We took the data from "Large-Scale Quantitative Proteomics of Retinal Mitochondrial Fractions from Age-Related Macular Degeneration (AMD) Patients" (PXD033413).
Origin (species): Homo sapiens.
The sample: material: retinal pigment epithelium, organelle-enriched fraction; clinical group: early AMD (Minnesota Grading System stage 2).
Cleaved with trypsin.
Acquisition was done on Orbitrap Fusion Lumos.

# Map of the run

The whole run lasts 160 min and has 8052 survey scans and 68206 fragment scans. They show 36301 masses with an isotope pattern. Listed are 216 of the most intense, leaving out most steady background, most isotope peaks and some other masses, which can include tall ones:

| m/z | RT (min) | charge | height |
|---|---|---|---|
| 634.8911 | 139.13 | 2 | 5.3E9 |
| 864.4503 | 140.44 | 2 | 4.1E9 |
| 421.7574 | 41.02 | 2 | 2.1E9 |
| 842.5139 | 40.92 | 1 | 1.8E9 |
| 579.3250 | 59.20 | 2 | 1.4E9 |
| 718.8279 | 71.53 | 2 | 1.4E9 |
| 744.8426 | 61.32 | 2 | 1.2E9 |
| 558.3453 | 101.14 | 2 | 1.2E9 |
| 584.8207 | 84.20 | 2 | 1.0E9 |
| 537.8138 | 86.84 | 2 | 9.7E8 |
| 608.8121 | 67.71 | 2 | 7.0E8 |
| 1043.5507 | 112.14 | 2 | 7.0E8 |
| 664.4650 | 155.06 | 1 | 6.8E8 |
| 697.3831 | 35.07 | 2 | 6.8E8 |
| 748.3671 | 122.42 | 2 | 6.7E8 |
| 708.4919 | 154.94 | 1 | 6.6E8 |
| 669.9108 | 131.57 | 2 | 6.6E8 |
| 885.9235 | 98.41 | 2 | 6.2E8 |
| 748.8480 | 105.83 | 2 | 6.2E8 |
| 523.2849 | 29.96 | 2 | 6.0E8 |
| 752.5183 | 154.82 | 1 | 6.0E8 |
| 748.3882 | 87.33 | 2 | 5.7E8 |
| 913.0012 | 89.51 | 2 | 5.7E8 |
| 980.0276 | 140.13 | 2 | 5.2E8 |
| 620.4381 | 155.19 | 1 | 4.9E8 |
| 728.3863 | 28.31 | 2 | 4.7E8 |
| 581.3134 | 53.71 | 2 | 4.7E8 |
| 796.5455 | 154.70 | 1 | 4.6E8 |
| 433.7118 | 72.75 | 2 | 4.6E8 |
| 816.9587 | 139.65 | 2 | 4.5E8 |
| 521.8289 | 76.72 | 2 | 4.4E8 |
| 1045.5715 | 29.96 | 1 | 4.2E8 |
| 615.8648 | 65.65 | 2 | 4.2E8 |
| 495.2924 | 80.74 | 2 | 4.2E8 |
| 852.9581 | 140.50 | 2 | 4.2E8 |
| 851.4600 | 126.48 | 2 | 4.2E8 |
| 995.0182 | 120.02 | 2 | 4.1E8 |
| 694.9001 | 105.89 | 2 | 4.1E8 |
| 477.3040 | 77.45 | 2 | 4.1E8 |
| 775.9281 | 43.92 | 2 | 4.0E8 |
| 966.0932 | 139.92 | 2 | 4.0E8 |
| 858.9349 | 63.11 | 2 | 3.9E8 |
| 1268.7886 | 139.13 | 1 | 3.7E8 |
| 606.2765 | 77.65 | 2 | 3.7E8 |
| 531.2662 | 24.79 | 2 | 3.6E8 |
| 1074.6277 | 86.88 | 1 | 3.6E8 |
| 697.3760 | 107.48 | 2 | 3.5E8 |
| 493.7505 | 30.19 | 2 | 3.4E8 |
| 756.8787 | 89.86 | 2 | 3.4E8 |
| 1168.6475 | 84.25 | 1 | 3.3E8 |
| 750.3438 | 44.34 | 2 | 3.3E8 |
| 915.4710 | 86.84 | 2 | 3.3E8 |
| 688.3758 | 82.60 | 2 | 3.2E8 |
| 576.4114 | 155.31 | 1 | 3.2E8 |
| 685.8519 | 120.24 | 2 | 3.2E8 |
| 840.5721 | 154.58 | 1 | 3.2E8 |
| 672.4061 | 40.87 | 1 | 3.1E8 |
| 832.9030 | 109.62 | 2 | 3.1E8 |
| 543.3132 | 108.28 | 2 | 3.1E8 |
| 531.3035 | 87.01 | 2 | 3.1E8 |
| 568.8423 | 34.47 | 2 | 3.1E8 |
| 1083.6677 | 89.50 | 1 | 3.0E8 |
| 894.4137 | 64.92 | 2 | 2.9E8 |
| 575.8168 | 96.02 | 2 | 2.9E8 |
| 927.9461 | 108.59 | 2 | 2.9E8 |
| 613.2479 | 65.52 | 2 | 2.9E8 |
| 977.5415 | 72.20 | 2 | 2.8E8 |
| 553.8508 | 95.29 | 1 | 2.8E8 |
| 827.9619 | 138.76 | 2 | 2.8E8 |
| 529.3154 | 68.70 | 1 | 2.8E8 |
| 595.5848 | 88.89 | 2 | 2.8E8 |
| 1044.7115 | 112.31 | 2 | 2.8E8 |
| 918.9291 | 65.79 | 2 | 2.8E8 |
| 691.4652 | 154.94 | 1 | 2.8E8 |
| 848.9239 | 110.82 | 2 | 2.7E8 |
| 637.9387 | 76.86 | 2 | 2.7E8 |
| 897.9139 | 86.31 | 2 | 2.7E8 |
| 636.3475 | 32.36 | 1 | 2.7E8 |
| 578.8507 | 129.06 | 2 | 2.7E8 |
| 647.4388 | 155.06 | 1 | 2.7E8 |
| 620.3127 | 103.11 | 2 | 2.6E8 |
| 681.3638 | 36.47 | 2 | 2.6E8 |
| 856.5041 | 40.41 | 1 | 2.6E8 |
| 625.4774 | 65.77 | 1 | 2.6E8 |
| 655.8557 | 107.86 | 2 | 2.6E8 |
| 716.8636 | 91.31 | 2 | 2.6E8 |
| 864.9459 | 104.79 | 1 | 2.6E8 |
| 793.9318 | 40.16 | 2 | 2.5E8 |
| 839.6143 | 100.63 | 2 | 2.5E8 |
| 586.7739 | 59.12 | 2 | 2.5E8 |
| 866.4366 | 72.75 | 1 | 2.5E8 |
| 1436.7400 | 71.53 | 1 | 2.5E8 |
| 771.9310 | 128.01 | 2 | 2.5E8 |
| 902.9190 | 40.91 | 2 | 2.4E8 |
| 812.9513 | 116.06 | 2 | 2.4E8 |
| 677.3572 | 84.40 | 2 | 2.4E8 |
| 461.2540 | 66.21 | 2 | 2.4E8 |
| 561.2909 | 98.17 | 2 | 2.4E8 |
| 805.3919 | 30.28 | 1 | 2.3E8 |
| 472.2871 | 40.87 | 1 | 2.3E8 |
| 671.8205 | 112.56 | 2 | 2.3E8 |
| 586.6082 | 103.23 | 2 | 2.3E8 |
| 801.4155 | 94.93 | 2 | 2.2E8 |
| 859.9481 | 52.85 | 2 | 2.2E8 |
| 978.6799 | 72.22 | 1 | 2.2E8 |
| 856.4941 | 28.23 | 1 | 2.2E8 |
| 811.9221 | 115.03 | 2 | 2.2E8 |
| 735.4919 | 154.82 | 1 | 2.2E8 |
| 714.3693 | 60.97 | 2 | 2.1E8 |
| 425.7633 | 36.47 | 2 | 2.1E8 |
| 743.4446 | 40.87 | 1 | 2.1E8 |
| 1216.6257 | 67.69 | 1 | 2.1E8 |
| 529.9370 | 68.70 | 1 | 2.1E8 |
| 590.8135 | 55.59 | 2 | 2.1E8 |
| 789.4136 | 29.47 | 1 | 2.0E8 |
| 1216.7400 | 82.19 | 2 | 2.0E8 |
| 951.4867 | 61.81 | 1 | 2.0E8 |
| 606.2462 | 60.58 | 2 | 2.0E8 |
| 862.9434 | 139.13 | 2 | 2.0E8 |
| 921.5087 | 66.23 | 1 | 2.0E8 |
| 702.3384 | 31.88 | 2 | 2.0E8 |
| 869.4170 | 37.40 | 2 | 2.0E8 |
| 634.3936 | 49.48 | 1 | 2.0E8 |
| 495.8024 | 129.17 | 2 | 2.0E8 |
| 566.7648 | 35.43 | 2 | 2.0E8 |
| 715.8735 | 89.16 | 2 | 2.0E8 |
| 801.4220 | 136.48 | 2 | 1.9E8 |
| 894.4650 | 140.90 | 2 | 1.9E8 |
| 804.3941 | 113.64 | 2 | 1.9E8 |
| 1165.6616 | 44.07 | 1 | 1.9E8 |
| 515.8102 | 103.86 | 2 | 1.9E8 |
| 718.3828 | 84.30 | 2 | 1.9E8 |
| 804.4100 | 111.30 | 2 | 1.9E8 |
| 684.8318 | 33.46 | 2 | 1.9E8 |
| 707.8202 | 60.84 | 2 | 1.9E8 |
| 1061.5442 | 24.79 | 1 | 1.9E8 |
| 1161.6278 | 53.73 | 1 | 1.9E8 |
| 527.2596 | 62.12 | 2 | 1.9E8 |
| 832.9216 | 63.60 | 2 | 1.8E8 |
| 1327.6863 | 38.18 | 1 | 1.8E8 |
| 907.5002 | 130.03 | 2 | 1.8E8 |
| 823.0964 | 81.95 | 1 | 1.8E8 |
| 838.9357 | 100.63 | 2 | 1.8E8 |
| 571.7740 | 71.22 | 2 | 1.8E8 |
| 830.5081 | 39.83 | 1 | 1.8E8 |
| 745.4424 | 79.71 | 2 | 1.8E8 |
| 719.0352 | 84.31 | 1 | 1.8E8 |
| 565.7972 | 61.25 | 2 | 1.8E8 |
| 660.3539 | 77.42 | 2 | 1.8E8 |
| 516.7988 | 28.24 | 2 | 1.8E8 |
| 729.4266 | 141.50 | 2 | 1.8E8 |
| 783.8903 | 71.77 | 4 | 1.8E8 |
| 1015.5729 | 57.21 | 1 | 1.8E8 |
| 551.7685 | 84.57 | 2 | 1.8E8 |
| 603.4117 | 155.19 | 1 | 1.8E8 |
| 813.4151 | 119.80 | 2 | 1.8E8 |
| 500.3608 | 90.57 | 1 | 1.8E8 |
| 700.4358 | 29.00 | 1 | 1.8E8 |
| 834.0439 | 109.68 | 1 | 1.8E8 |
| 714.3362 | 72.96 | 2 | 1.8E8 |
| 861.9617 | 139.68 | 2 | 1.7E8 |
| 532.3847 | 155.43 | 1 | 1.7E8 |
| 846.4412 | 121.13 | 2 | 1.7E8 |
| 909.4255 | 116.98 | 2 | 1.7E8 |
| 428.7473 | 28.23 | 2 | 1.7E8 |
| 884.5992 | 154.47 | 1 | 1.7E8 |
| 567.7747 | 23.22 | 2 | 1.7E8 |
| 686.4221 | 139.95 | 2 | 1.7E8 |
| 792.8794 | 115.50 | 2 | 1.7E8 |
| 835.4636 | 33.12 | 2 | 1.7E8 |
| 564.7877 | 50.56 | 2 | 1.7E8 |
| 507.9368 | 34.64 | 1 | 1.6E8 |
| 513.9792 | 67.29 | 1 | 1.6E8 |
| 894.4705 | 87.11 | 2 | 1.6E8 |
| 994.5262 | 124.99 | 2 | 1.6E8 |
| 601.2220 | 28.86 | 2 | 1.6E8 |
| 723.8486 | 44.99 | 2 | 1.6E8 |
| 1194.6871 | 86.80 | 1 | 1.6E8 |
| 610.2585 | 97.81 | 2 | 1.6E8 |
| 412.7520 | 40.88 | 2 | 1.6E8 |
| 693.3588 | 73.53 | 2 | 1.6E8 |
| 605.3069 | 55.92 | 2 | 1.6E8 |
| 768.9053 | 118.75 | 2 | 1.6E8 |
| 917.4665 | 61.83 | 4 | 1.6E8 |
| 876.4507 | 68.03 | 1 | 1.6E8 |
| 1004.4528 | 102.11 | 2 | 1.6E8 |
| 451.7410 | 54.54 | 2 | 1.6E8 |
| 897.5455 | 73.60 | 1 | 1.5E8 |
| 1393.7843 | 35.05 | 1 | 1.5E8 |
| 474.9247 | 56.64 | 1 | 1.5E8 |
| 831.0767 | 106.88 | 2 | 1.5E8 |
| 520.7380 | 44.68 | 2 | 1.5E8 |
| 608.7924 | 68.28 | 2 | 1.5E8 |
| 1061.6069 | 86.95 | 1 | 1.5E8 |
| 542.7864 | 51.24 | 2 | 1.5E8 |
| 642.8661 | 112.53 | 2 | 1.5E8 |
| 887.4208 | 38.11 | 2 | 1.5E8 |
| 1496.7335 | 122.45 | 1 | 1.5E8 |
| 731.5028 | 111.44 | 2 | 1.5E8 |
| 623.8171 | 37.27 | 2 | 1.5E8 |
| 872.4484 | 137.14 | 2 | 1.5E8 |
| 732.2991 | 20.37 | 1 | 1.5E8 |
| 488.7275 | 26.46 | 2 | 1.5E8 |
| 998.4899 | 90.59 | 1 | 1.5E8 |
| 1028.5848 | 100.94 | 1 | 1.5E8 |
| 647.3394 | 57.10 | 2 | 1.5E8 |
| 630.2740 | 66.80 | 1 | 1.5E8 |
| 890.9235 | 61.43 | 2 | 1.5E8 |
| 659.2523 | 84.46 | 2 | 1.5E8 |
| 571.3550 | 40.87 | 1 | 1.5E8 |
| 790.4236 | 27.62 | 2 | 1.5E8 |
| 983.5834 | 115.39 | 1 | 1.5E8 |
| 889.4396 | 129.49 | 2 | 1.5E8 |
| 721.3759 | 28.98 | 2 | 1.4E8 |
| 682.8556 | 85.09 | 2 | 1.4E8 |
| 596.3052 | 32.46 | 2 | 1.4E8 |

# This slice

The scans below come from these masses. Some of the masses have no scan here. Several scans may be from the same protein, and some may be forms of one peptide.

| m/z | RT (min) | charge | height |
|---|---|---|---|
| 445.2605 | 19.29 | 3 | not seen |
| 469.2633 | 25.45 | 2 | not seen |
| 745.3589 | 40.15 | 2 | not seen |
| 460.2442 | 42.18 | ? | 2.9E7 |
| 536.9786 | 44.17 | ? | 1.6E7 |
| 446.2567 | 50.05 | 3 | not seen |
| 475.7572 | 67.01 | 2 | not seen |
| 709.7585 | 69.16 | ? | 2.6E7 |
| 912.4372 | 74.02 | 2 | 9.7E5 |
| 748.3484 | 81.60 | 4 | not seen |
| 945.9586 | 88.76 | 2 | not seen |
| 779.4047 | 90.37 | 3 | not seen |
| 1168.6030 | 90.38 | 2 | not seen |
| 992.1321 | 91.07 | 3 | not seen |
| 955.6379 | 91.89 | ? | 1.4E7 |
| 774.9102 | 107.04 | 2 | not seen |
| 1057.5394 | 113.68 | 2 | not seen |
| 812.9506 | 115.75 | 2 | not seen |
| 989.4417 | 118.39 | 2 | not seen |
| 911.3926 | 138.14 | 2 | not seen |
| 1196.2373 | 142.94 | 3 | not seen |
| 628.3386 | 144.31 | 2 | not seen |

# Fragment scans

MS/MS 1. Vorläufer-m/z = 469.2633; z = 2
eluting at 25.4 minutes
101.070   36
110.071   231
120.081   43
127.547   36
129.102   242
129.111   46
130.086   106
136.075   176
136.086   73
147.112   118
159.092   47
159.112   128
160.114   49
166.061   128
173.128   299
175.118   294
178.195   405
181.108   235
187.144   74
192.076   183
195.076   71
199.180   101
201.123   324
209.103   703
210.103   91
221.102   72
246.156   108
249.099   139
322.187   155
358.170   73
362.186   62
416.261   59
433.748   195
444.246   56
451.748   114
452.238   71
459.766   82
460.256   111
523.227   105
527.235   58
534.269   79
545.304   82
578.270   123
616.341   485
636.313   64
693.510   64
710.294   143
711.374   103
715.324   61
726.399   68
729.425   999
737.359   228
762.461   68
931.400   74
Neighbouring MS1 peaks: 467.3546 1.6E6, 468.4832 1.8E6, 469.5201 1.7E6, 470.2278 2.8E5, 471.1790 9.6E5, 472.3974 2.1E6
Interpreted peaks: 175.118 [y1 +R], 416.261 [y3 +LQ], 545.304 [y4 +E], 616.341 [y5 +A], 729.425 [y6 +L], 433.748 [y7++ +H], 209.103 [b2 +AH], 322.187 [b3 +L], 181.108 [a2], 460.256 [precursor-H2O++], 101.070 [imm. Q], 110.071 [imm. H]
Ranking:
- AHLAELQR	99%
Protein: Unconventional myosin-Ig (MYO1G, B0I1T2)

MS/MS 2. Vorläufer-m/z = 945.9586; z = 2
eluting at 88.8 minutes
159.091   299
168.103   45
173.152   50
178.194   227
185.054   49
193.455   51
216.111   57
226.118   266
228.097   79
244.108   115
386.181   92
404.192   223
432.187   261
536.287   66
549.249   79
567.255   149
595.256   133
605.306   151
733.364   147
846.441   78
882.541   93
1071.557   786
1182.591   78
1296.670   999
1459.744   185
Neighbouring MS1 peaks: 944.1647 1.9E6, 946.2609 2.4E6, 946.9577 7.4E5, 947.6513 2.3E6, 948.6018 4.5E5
Interpreted peaks: 605.306 [y5], 733.364 [y6 +Q], 846.441 [y7 +I], 1071.557 [y9 +PQ], 536.287 [y9++], 1296.670 [y11 +PQ], 1459.744 [y12 +Y], 432.187 [b4], 595.256 [b5 +Y], 1182.591 [y10-NH3], 228.097 [b3-H2O], 404.192 [a4], 567.255 [a5], 216.111 [int(GW-CO)], 226.118 [int(PQ)], 244.108 [int(GW)], 159.091 [imm. W]
Ranking:
- STGWYPQPQIQWSNAK	90%
Protein: Butyrophilin subfamily 3 member A2 (BTN3A2, P78410)

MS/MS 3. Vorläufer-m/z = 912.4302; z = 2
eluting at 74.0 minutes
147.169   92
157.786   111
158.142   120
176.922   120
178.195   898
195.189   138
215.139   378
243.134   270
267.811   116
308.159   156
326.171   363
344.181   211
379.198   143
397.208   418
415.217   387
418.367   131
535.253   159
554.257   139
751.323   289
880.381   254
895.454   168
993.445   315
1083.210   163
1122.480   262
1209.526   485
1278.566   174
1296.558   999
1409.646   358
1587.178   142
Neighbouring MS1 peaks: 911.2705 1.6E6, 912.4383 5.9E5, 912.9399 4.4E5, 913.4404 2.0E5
Interpreted peaks: 535.253 [y4], 751.323 [y6 +SE], 880.381 [y7 +E], 993.445 [y8 +I], 1122.480 [y9 +E], 1209.526 [y10 +S], 1296.558 [y11 +S], 1409.646 [y12 +L], 243.134 [b2 +EI], 344.181 [b3 +T], 415.217 [b4 +A], 1278.566 [y11-H2O], 326.171 [b3-H2O], 397.208 [b4-H2O], 215.139 [a2]
Ranking:
- EITALSSEIESEQEMK	99%
Protein: Butyrophilin subfamily 3 member A2 (BTN3A2, P78410)

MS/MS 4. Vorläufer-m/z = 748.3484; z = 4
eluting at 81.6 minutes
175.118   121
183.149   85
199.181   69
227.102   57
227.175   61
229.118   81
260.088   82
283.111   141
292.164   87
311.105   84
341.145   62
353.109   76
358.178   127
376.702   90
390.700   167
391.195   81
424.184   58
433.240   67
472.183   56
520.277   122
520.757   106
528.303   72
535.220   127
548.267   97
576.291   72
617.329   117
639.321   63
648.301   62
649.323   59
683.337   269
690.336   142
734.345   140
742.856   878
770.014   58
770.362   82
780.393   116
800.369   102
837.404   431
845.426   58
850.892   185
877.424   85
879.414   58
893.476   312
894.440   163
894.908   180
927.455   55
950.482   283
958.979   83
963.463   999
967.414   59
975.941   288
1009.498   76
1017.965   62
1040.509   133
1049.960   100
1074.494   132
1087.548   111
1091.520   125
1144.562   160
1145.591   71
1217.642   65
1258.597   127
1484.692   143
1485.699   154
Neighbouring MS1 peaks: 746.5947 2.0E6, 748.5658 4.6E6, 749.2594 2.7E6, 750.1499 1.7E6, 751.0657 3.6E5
Interpreted peaks: 175.118 [y1 +R], 576.291 [y4 +C[Carbamidomethyl]IQ], 690.336 [y5 +N], 837.404 [y6 +F], 950.482 [y7 +I], 1087.548 [y8 +H], 1144.562 [y9 +G], 1258.597 [y10 +N], 1484.692 [y12 +PE], 742.856 [y12++], 800.369 [y13++ +D], 850.892 [y14++ +T], 975.941 [y16++ +YS], 770.014 [y19+++ +PIM[Oxidation]], 292.164 [b2 +YK], 520.277 [b4 +VE], 683.337 [b5 +Y], 780.393 [b6 +P], 390.700 [b6++], 893.476 [b7 +I], 1040.509 [b8 +M[Oxidation]], 520.757 [b8++], 734.345 [y12-NH3++], 967.414 [y16-NH3++], 227.102 [int(PE)], 229.118 [int(VE)], 283.111 [int(M[Oxidation]Y-CO)], 311.105 [int(M[Oxidation]Y)], 341.145 [int(PEN)], 358.178 [int(PIM[Oxidation])], 1485.699 [y12 13C]
Ranking:
- YKVEYPIM[Oxidation]YSTDPENGHIFNC[Carbamidomethyl]IQR	99%
Protein: Glutathione S-transferase 3, mitochondrial (MGST3, O14880)

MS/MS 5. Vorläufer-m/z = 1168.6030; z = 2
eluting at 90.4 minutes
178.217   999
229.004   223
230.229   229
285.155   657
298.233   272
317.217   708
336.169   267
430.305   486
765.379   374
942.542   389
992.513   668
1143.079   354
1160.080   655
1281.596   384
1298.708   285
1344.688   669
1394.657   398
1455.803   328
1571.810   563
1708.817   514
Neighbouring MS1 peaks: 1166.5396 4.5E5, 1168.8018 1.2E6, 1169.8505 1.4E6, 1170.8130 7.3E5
Interpreted peaks: 317.217 [y3 +GLK], 430.305 [y4 +I], 942.542 [y9], 1344.688 [y12 +C[Carbamidomethyl]EI], 1571.810 [y14 +NI], 285.155 [b3 +NGL], 765.379 [b7], 992.513 [b9 +NI], 1281.596 [b11 +C[Carbamidomethyl]E], 1394.657 [b12 +I], 1160.080 [precursor-NH3++]
Ranking:
- NGLLTEHNIC[Carbamidomethyl]EINGQNVIGLK	90%
Protein: Syntenin-1 (SDCBP, O00560)

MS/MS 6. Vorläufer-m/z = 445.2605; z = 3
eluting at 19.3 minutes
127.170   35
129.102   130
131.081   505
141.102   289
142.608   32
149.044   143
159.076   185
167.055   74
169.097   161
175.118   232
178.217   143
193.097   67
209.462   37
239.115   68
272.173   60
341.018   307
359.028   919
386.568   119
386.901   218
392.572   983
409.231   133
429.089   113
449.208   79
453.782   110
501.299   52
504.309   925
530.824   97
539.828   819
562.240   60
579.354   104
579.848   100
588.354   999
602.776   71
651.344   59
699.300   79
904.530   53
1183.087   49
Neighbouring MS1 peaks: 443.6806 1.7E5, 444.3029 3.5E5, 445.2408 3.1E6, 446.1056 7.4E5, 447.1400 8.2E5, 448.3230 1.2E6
Interpreted peaks: 175.118 [y1 +R], 409.231 [y3 +PH], 453.782 [y8++], 504.309 [y9++ +T], 539.828 [y10++ +A], 588.354 [y11++ +P], 392.572 [y11+++], 159.076 [b2 +SA], 530.824 [y10-H2O++], 579.354 [y11-H2O++], 131.081 [a2], 141.102 [int(AP-CO)], 169.097 [int(AP)]
Ranking:
- SAPATGGVK[Dimethyl]KPHR	40%
- SAPATGGVKK[Dimethyl]PHR	40%
The peaks do not settle the modification site.
Protein: Histone H3.1 (H3C1, P68431) (or a close relative)

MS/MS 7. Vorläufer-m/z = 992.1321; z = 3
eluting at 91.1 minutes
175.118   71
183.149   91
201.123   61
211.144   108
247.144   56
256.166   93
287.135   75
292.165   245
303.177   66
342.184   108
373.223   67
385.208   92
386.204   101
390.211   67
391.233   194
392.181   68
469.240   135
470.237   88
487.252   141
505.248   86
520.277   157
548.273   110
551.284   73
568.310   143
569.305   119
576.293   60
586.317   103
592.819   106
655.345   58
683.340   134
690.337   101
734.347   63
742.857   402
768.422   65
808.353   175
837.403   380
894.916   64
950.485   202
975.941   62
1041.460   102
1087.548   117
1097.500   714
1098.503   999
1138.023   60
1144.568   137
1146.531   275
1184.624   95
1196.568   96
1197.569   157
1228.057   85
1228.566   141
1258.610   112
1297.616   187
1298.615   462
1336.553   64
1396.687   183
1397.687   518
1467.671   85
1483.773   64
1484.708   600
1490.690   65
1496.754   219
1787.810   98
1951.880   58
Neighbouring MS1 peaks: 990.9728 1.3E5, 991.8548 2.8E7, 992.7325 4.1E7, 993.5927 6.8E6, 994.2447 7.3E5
Relative to scan 4, this peptide measures about 15.99 Da lighter. Recurring here: that scan's y6, y7, y8, y9, y10, y12, y12++ and y16++.
Interpreted peaks: 175.118 [y1 +R], 303.177 [y2 +Q], 576.293 [y4 +C[Carbamidomethyl]I], 690.337 [y5 +N], 837.403 [y6 +F], 950.485 [y7 +I], 1087.548 [y8 +H], 1144.568 [y9 +G], 1258.610 [y10 +N], 1484.708 [y12 +PE], 742.857 [y12++], 1787.810 [y15 +STD], 975.941 [y16++ +Y], 1041.460 [y17++ +M], 1146.531 [y19++ +PI], 1228.057 [y20++ +Y], 292.165 [b2 +YK], 391.233 [b3 +V], 520.277 [b4 +E], 683.340 [b5 +Y], 1490.690 [b12], 1467.671 [y12-NH3], 734.347 [y12-NH3++], 1138.023 [y19-NH3++], 373.223 [b3-H2O], 655.345 [a5], 342.184 [int(PIM)], 392.181 [int(VEY)], 505.248 [int(YPIM)], 1228.566 [y20++ 13C]
Ranking:
- YKVEYPIMYSTDPENGHIFNC[Carbamidomethyl]IQR	99%
Protein: Glutathione S-transferase 3, mitochondrial (MGST3, O14880)
Likely also present: TVTNAVVTVPAYFNDSQR, charge 2, m/z 991.50; its peaks: 201.123 [b2], 390.211 [y3], 487.252 [b5], 586.317 [b6], 1097.500 [y9], 1196.568 [y10], 1297.616 [y11], 1396.687 [y12]

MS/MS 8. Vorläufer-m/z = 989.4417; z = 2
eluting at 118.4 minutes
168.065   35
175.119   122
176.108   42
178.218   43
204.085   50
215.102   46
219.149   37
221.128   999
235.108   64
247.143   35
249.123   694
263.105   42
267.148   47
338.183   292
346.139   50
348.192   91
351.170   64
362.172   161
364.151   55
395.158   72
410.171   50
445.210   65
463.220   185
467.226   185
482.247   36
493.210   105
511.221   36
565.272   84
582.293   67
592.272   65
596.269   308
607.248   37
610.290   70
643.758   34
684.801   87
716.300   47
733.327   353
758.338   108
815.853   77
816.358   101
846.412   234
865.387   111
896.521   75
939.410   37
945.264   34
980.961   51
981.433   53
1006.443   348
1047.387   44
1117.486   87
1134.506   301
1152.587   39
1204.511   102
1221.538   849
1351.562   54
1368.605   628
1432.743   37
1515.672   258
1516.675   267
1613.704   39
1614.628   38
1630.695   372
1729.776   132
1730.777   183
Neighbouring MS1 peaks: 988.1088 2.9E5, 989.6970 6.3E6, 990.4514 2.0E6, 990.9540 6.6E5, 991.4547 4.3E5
Interpreted peaks: 175.119 [y1 +R], 338.183 [y2 +Y], 467.226 [y3 +E], 596.269 [y4 +E], 733.327 [y5 +H], 846.412 [y6 +L], 1006.443 [y7 +C[Carbamidomethyl]], 1134.506 [y8 +Q], 1221.538 [y9 +S], 1368.605 [y10 +F], 684.801 [y10++], 1515.672 [y11 +F], 758.338 [y11++], 1630.695 [y12 +D], 815.853 [y12++], 1729.776 [y13 +V], 865.387 [y13++], 249.123 [b2 +TF], 348.192 [b3 +V], 463.220 [b4 +D], 610.290 [b5 +F], 716.300 [y5-NH3], 1117.486 [y8-NH3], 1204.511 [y9-NH3], 1351.562 [y10-NH3], 445.210 [b4-H2O], 592.272 [b5-H2O], 221.128 [a2], 582.293 [a5], 215.102 [int(VD)], 219.149 [int(FV-CO)], 235.108 [int(FS)], 247.143 [int(FV)], 263.105 [int(DF)], 362.172 [int(FVD)], 410.171 [int(DFF)], 816.358 [y12++ 13C], 1516.675 [y11 13C], 1730.777 [y13 13C]
Ranking:
- TFVDFFSQC[Carbamidomethyl]LHEEYR	99%
Protein: Very-long-chain 3-oxoacyl-CoA reductase (HSD17B12, Q53GQ0)

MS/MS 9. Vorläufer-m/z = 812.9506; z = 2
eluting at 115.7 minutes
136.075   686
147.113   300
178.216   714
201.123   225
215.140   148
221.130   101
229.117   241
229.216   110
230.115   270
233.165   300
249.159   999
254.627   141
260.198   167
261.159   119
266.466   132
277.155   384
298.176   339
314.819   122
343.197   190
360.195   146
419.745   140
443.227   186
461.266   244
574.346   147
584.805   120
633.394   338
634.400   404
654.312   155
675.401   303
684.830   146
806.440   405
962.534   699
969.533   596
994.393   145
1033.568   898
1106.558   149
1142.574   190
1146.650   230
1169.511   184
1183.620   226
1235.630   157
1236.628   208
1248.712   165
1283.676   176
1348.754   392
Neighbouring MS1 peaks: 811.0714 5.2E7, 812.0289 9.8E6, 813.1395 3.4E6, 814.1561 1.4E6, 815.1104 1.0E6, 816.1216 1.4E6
Interpreted peaks: 147.113 [y1 +K], 461.266 [y4 +SQV], 574.346 [y5 +L], 675.401 [y6 +T], 806.440 [y7 +M], 962.534 [y9 +GV], 1033.568 [y10 +A], 1146.650 [y11 +I], 1348.754 [y13 +TT], 277.155 [b2 +YI], 360.195 [b3-H2O], 249.159 [a2], 201.123 [int(LS)], 215.140 [int(IT)], 343.197 [int(TIAG)], 136.075 [imm. Y]
Ranking:
- YITTIAGVMTLSQVK	99%
Protein: Tumor necrosis factor receptor superfamily member 6 (FAS, P25445)

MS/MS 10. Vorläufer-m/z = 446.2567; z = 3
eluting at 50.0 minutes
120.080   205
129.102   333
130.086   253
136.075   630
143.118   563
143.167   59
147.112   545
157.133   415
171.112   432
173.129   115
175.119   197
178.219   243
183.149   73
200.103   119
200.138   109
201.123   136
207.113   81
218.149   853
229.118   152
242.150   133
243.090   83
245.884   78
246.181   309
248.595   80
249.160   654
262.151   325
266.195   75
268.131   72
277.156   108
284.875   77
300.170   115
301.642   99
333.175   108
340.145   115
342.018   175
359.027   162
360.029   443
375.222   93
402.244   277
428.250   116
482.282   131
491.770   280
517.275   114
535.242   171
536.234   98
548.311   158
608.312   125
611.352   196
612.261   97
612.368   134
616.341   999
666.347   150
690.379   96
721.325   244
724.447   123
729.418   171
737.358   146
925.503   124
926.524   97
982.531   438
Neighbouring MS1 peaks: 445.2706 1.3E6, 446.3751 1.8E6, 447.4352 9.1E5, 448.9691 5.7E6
Interpreted peaks: 147.112 [y1 +K], 246.181 [y2 +V], 375.222 [y3 +E], 611.352 [y5 +HV], 925.503 [y8 +SNL], 982.531 [y9 +G], 491.770 [y9++], 548.311 [y10++ +L], 171.112 [b2 +VA], 242.150 [b3 +A], 129.102 [y1-H2O], 130.086 [y1-NH3], 143.118 [a2]
Ranking:
- VAALGSNLHVEVK	99%
Protein: Butyrophilin subfamily 3 member A2 (BTN3A2, P78410)

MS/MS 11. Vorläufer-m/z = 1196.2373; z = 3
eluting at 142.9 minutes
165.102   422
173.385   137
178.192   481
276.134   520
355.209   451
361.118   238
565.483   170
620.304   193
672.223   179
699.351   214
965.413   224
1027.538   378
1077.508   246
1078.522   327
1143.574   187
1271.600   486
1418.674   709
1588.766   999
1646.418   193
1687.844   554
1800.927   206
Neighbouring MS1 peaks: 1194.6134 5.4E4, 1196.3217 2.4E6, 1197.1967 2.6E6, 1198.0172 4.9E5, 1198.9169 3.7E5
Interpreted peaks: 355.209 [y3 +HAK], 1027.538 [y9], 1271.600 [y11 +ED], 1418.674 [y12 +F], 1588.766 [y14 +GL], 1687.844 [y15 +V], 1800.927 [y16 +L], 276.134 [b2 +FQ], 620.304 [b6], 361.118 [int(EAC[Carbamidomethyl])]
Ranking:
- FQSSAVMALQEAC[Carbamidomethyl]EAYLVGLFEDTNLC[Carbamidomethyl]AIHAK	90%
Protein: Histone H3.1 (H3C1, P68431)

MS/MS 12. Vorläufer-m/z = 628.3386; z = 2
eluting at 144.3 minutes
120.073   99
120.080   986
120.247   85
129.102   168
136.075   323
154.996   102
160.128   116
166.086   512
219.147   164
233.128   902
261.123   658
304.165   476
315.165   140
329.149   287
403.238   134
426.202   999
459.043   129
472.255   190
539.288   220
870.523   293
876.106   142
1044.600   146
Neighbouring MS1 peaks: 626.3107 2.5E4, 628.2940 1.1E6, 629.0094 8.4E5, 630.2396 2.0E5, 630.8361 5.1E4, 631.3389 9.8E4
Interpreted peaks: 166.086 [y1 +F], 329.149 [y2 +Y], 426.202 [y3 +P], 539.288 [y4 +L], 304.165 [b3 +GVF], 129.102 [a2], 233.128 [int(PY-CO)], 261.123 [int(PY)], 315.165 [int(VQS)], 120.080 [imm. F], 136.075 [imm. Y]
Ranking:
- GVFVQSVLPYF	99%
Protein: Very-long-chain 3-oxoacyl-CoA reductase (HSD17B12, Q53GQ0)

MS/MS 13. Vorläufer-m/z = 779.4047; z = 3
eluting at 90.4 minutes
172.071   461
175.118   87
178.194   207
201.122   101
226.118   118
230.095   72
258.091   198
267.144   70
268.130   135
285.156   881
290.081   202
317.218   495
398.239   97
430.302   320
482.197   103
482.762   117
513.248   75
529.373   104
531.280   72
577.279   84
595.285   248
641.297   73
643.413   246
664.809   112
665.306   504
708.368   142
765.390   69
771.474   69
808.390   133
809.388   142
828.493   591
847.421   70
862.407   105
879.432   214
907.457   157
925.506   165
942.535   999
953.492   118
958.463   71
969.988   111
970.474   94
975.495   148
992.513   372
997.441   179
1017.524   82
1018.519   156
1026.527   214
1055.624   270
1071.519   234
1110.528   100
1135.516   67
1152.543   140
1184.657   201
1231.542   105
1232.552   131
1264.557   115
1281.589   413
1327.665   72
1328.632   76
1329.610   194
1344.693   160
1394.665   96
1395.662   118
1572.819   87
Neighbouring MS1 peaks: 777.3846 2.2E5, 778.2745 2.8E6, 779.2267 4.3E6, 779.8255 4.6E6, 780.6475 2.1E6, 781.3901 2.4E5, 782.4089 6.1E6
Same neutral mass as scan 5, in a different charge state and at about the same time. The peaks in common include scan 5's b7, b9, b11, b12, y3, y4, y9 and y12.
Interpreted peaks: 317.218 [y3 +GLK], 430.302 [y4 +I], 529.373 [y5 +V], 643.413 [y6 +N], 771.474 [y7 +Q], 828.493 [y8 +G], 942.535 [y9 +N], 1055.624 [y10 +I], 1184.657 [y11 +E], 1344.693 [y12 +C[Carbamidomethyl]], 969.988 [y17++], 1026.527 [y18++ +L], 172.071 [b2 +NG], 285.156 [b3 +L], 398.239 [b4 +L], 765.390 [b7 +TEH], 879.432 [b8 +N], 992.513 [b9 +I], 1152.543 [b10 +C[Carbamidomethyl]], 1281.589 [b11 +E], 641.297 [b11++], 1394.665 [b12 +I], 925.506 [y9-NH3], 1327.665 [y12-NH3], 1017.524 [y18-H2O++], 267.144 [b3-H2O], 268.130 [b3-NH3], 862.407 [b8-NH3], 975.495 [b9-NH3], 1135.516 [b10-NH3], 1264.557 [b11-NH3], 290.081 [int(C[Carbamidomethyl]E)], 482.197 [int(TEHN)], 1395.662 [b12 13C]
Ranking:
- NGLLTEHNIC[Carbamidomethyl]EINGQNVIGLK	99%
Protein: Syntenin-1 (SDCBP, O00560)

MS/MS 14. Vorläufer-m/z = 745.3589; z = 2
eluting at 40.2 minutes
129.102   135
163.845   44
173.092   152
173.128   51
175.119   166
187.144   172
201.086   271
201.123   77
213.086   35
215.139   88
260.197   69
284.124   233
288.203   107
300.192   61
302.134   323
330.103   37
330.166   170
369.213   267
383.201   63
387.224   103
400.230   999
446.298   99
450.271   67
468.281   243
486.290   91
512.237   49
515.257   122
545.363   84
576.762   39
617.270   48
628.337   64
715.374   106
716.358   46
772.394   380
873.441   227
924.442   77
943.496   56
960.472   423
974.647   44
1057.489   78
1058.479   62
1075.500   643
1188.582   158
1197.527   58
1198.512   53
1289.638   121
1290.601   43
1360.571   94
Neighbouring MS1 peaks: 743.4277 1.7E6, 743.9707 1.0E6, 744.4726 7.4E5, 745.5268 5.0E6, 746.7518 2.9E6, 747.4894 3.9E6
Interpreted peaks: 175.119 [y1 +R], 400.230 [y3 +PQ], 515.257 [y4 +D], 628.337 [y5 +L], 715.374 [y6 +S], 772.394 [y7 +G], 873.441 [y8 +T], 960.472 [y9 +S], 1075.500 [y10 +D], 1188.582 [y11 +L], 1289.638 [y12 +T], 201.086 [b2 +AE], 302.134 [b3 +T], 383.201 [y3-NH3], 1057.489 [y10-H2O], 1058.479 [y10-NH3], 284.124 [b3-H2O], 512.237 [b5-H2O], 173.092 [a2], 173.128 [int(SL-CO)], 187.144 [int(TL-CO)], 201.123 [int(SL)], 213.086 [int(DP)], 215.139 [int(TL)], 330.166 [int(TLD)]
Ranking:
- AETLDSTGSLDPQR	99%
Protein: Solute carrier family 23 member 2 (SLC23A2, Q9UGH3)

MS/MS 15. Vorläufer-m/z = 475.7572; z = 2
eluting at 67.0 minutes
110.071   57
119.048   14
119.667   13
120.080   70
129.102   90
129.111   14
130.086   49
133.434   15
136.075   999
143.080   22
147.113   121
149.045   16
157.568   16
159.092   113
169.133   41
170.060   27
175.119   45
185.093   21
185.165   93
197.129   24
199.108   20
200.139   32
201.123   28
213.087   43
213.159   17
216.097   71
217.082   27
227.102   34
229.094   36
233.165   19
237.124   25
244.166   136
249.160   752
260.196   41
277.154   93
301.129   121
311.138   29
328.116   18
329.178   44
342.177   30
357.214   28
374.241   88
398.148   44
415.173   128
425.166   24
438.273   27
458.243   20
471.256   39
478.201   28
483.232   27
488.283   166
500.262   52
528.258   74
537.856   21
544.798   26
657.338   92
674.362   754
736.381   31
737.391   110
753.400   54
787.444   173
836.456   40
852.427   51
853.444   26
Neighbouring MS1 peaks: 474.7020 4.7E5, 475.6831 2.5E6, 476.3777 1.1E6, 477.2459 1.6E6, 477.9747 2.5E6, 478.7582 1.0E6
Interpreted peaks: 147.113 [y1 +K], 260.196 [y2 +I], 374.241 [y3 +N], 488.283 [y4 +N], 674.362 [y5 +W], 787.444 [y6 +L], 277.154 [b2 +YL], 129.102 [y1-H2O], 130.086 [y1-NH3], 357.214 [y3-NH3], 471.256 [y4-NH3], 657.338 [y5-NH3], 249.160 [a2], 229.094 [int(NN)], 301.129 [int(WN)], 342.177 [int(NNI)], 415.173 [int(WNN)], 528.258 [int(LWNN)], 136.075 [imm. Y], 159.092 [imm. W]
Ranking:
- YLWNNIK	99%
Protein: Calpain small subunit 1 (CAPNS1, P04632) (or a close relative)

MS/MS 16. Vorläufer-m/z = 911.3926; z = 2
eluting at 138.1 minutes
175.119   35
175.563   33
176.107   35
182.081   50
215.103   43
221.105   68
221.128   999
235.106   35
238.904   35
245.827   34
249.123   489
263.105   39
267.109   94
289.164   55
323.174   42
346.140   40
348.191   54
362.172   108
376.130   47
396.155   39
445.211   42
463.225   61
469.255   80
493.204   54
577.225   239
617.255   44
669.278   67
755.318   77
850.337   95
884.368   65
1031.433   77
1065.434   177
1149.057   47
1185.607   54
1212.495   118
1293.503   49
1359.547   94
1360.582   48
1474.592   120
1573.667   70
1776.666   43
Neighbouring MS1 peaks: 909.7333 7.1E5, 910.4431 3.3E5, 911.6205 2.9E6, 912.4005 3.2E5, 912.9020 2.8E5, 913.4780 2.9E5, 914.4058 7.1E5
Against scan 8, this peptide measures about 156.10 Da lighter. Shared peaks include scan 8's b2, b3 and b4. Shifted by that mass: that scan's y2 to 182.081 (y1 here), y5 to 577.225 (y4 here), y7 to 850.337 (y6 here), y9 to 1065.434 (y8 here), y10 to 1212.495 (y9 here).
Interpreted peaks: 182.081 [y1 +Y], 577.225 [y4 +HEE], 850.337 [y6 +C[Carbamidomethyl]L], 1065.434 [y8 +SQ], 1212.495 [y9 +F], 1359.547 [y10 +F], 1474.592 [y11 +D], 1573.667 [y12 +V], 249.123 [b2 +TF], 348.191 [b3 +V], 463.225 [b4 +D], 445.211 [b4-H2O], 221.128 [a2], 215.103 [int(VD)], 235.106 [int(FS)], 263.105 [int(DF)], 267.109 [int(HE)], 362.172 [int(FVD)], 376.130 [int(SQC[Carbamidomethyl])]
Ranking:
- TFVDFFSQC[Carbamidomethyl]LHEEY	99%
Protein: Very-long-chain 3-oxoacyl-CoA reductase (HSD17B12, Q53GQ0)

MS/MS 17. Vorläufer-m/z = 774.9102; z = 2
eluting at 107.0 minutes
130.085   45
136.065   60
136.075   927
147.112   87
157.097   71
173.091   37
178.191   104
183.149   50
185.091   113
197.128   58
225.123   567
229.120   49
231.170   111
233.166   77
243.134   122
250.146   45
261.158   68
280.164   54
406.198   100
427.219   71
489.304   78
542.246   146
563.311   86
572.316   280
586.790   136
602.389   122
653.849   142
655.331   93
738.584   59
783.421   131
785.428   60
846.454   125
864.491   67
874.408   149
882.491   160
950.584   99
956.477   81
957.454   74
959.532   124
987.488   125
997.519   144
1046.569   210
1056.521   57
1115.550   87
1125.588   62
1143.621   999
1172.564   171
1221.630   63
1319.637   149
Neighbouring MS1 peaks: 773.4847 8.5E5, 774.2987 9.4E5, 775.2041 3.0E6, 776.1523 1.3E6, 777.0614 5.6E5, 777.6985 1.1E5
Interpreted peaks: 147.112 [y1 +K], 489.304 [y4 +KVD], 602.389 [y5 +L], 846.454 [y7 +ED], 959.532 [y8 +L], 1046.569 [y9 +S], 1143.621 [y10 +P], 572.316 [y10++], 653.849 [y11++ +Y], 243.134 [b2 +[Acetyl]-SL], 406.198 [b3 +Y], 130.085 [y1-NH3], 563.311 [y10-H2O++], 225.123 [b2-H2O], 157.097 [int(PS-CO)], 185.091 [int(PS)], 229.120 [int(DL)], 427.219 [int(PSLE)], 542.246 [int(PSLED)], 655.331 [int(PSLEDL)], 136.075 [imm. Y]
Ranking:
- [Acetyl]-SLYPSLEDLKVDK	99%
Protein: Syntenin-1 (SDCBP, O00560)

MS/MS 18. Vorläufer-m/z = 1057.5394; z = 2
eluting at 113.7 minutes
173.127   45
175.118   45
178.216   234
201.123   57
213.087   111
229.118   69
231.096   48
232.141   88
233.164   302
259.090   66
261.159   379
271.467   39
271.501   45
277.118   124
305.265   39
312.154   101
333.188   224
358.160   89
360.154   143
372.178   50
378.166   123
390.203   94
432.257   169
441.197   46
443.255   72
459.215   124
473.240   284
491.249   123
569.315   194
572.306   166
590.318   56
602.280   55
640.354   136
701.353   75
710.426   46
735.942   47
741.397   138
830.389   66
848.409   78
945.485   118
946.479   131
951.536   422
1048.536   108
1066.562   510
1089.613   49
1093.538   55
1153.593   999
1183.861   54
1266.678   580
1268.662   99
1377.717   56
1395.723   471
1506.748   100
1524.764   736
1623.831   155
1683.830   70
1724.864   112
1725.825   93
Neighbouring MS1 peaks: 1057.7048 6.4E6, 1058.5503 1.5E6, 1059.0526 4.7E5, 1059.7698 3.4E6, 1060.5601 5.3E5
Interpreted peaks: no assignments
Ranking: unassigned

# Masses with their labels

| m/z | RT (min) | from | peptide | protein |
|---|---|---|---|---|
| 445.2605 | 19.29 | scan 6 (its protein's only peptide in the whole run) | SAPATGGVK[Dimethyl]KPHR (site uncertain) | H3C1 (or a close relative) (rests on one peptide) |
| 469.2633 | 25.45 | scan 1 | AHLAELQR | MYO1G |
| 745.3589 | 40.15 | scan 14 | AETLDSTGSLDPQR | SLC23A2 |
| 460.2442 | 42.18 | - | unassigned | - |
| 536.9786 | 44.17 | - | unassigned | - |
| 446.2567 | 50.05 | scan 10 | VAALGSNLHVEVK | BTN3A2 |
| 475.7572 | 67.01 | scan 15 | YLWNNIK | CAPNS1 (or a close relative) |
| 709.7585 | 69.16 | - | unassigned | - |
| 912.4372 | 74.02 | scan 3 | EITALSSEIESEQEMK | BTN3A2 |
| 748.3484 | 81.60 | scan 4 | YKVEYPIM[Oxidation]YSTDPENGHIFNC[Carbamidomethyl]IQR | MGST3 |
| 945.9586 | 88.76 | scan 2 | STGWYPQPQIQWSNAK | BTN3A2 |
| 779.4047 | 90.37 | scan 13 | NGLLTEHNIC[Carbamidomethyl]EINGQNVIGLK | SDCBP |
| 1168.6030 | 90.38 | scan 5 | NGLLTEHNIC[Carbamidomethyl]EINGQNVIGLK | SDCBP |
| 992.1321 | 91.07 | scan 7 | YKVEYPIMYSTDPENGHIFNC[Carbamidomethyl]IQR | MGST3 |
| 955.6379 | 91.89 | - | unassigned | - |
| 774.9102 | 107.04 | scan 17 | [Acetyl]-SLYPSLEDLKVDK | SDCBP |
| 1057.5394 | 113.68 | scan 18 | unassigned | - |
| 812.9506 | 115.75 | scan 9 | YITTIAGVMTLSQVK | FAS |
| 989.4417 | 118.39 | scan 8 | TFVDFFSQC[Carbamidomethyl]LHEEYR | HSD17B12 |
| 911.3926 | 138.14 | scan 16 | TFVDFFSQC[Carbamidomethyl]LHEEY | HSD17B12 |
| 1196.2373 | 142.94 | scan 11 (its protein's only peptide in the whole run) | FQSSAVMALQEAC[Carbamidomethyl]EAYLVGLFEDTNLC[Carbamidomethyl]AIHAK | H3C1 (rests on one peptide) |
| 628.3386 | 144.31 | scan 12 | GVFVQSVLPYF | HSD17B12 |

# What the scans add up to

- Scans 2, 3 and 10: 3 peptides of Butyrophilin subfamily 3 member A2 (BTN3A2, P78410). These scans cover residues 143-155, 168-183 and 276-291 of its 334 residues.
- Scans 5, 13 and 17: 2 peptides of Syntenin-1 (SDCBP, O00560). These scans cover residues 2-14 and 230-250 of its 298 residues.
- Scans 6 and 11: 2 peptides of Histone H3.1 (H3C1, P68431). These scans cover residues 29-41 and 85-116 of its 136 residues. 1 of the peptides could also come from a close relative.
- Scans 8, 12 and 16: 3 peptides of Very-long-chain 3-oxoacyl-CoA reductase (HSD17B12, Q53GQ0). These scans cover residues 207-221 and 224-234 of its 312 residues.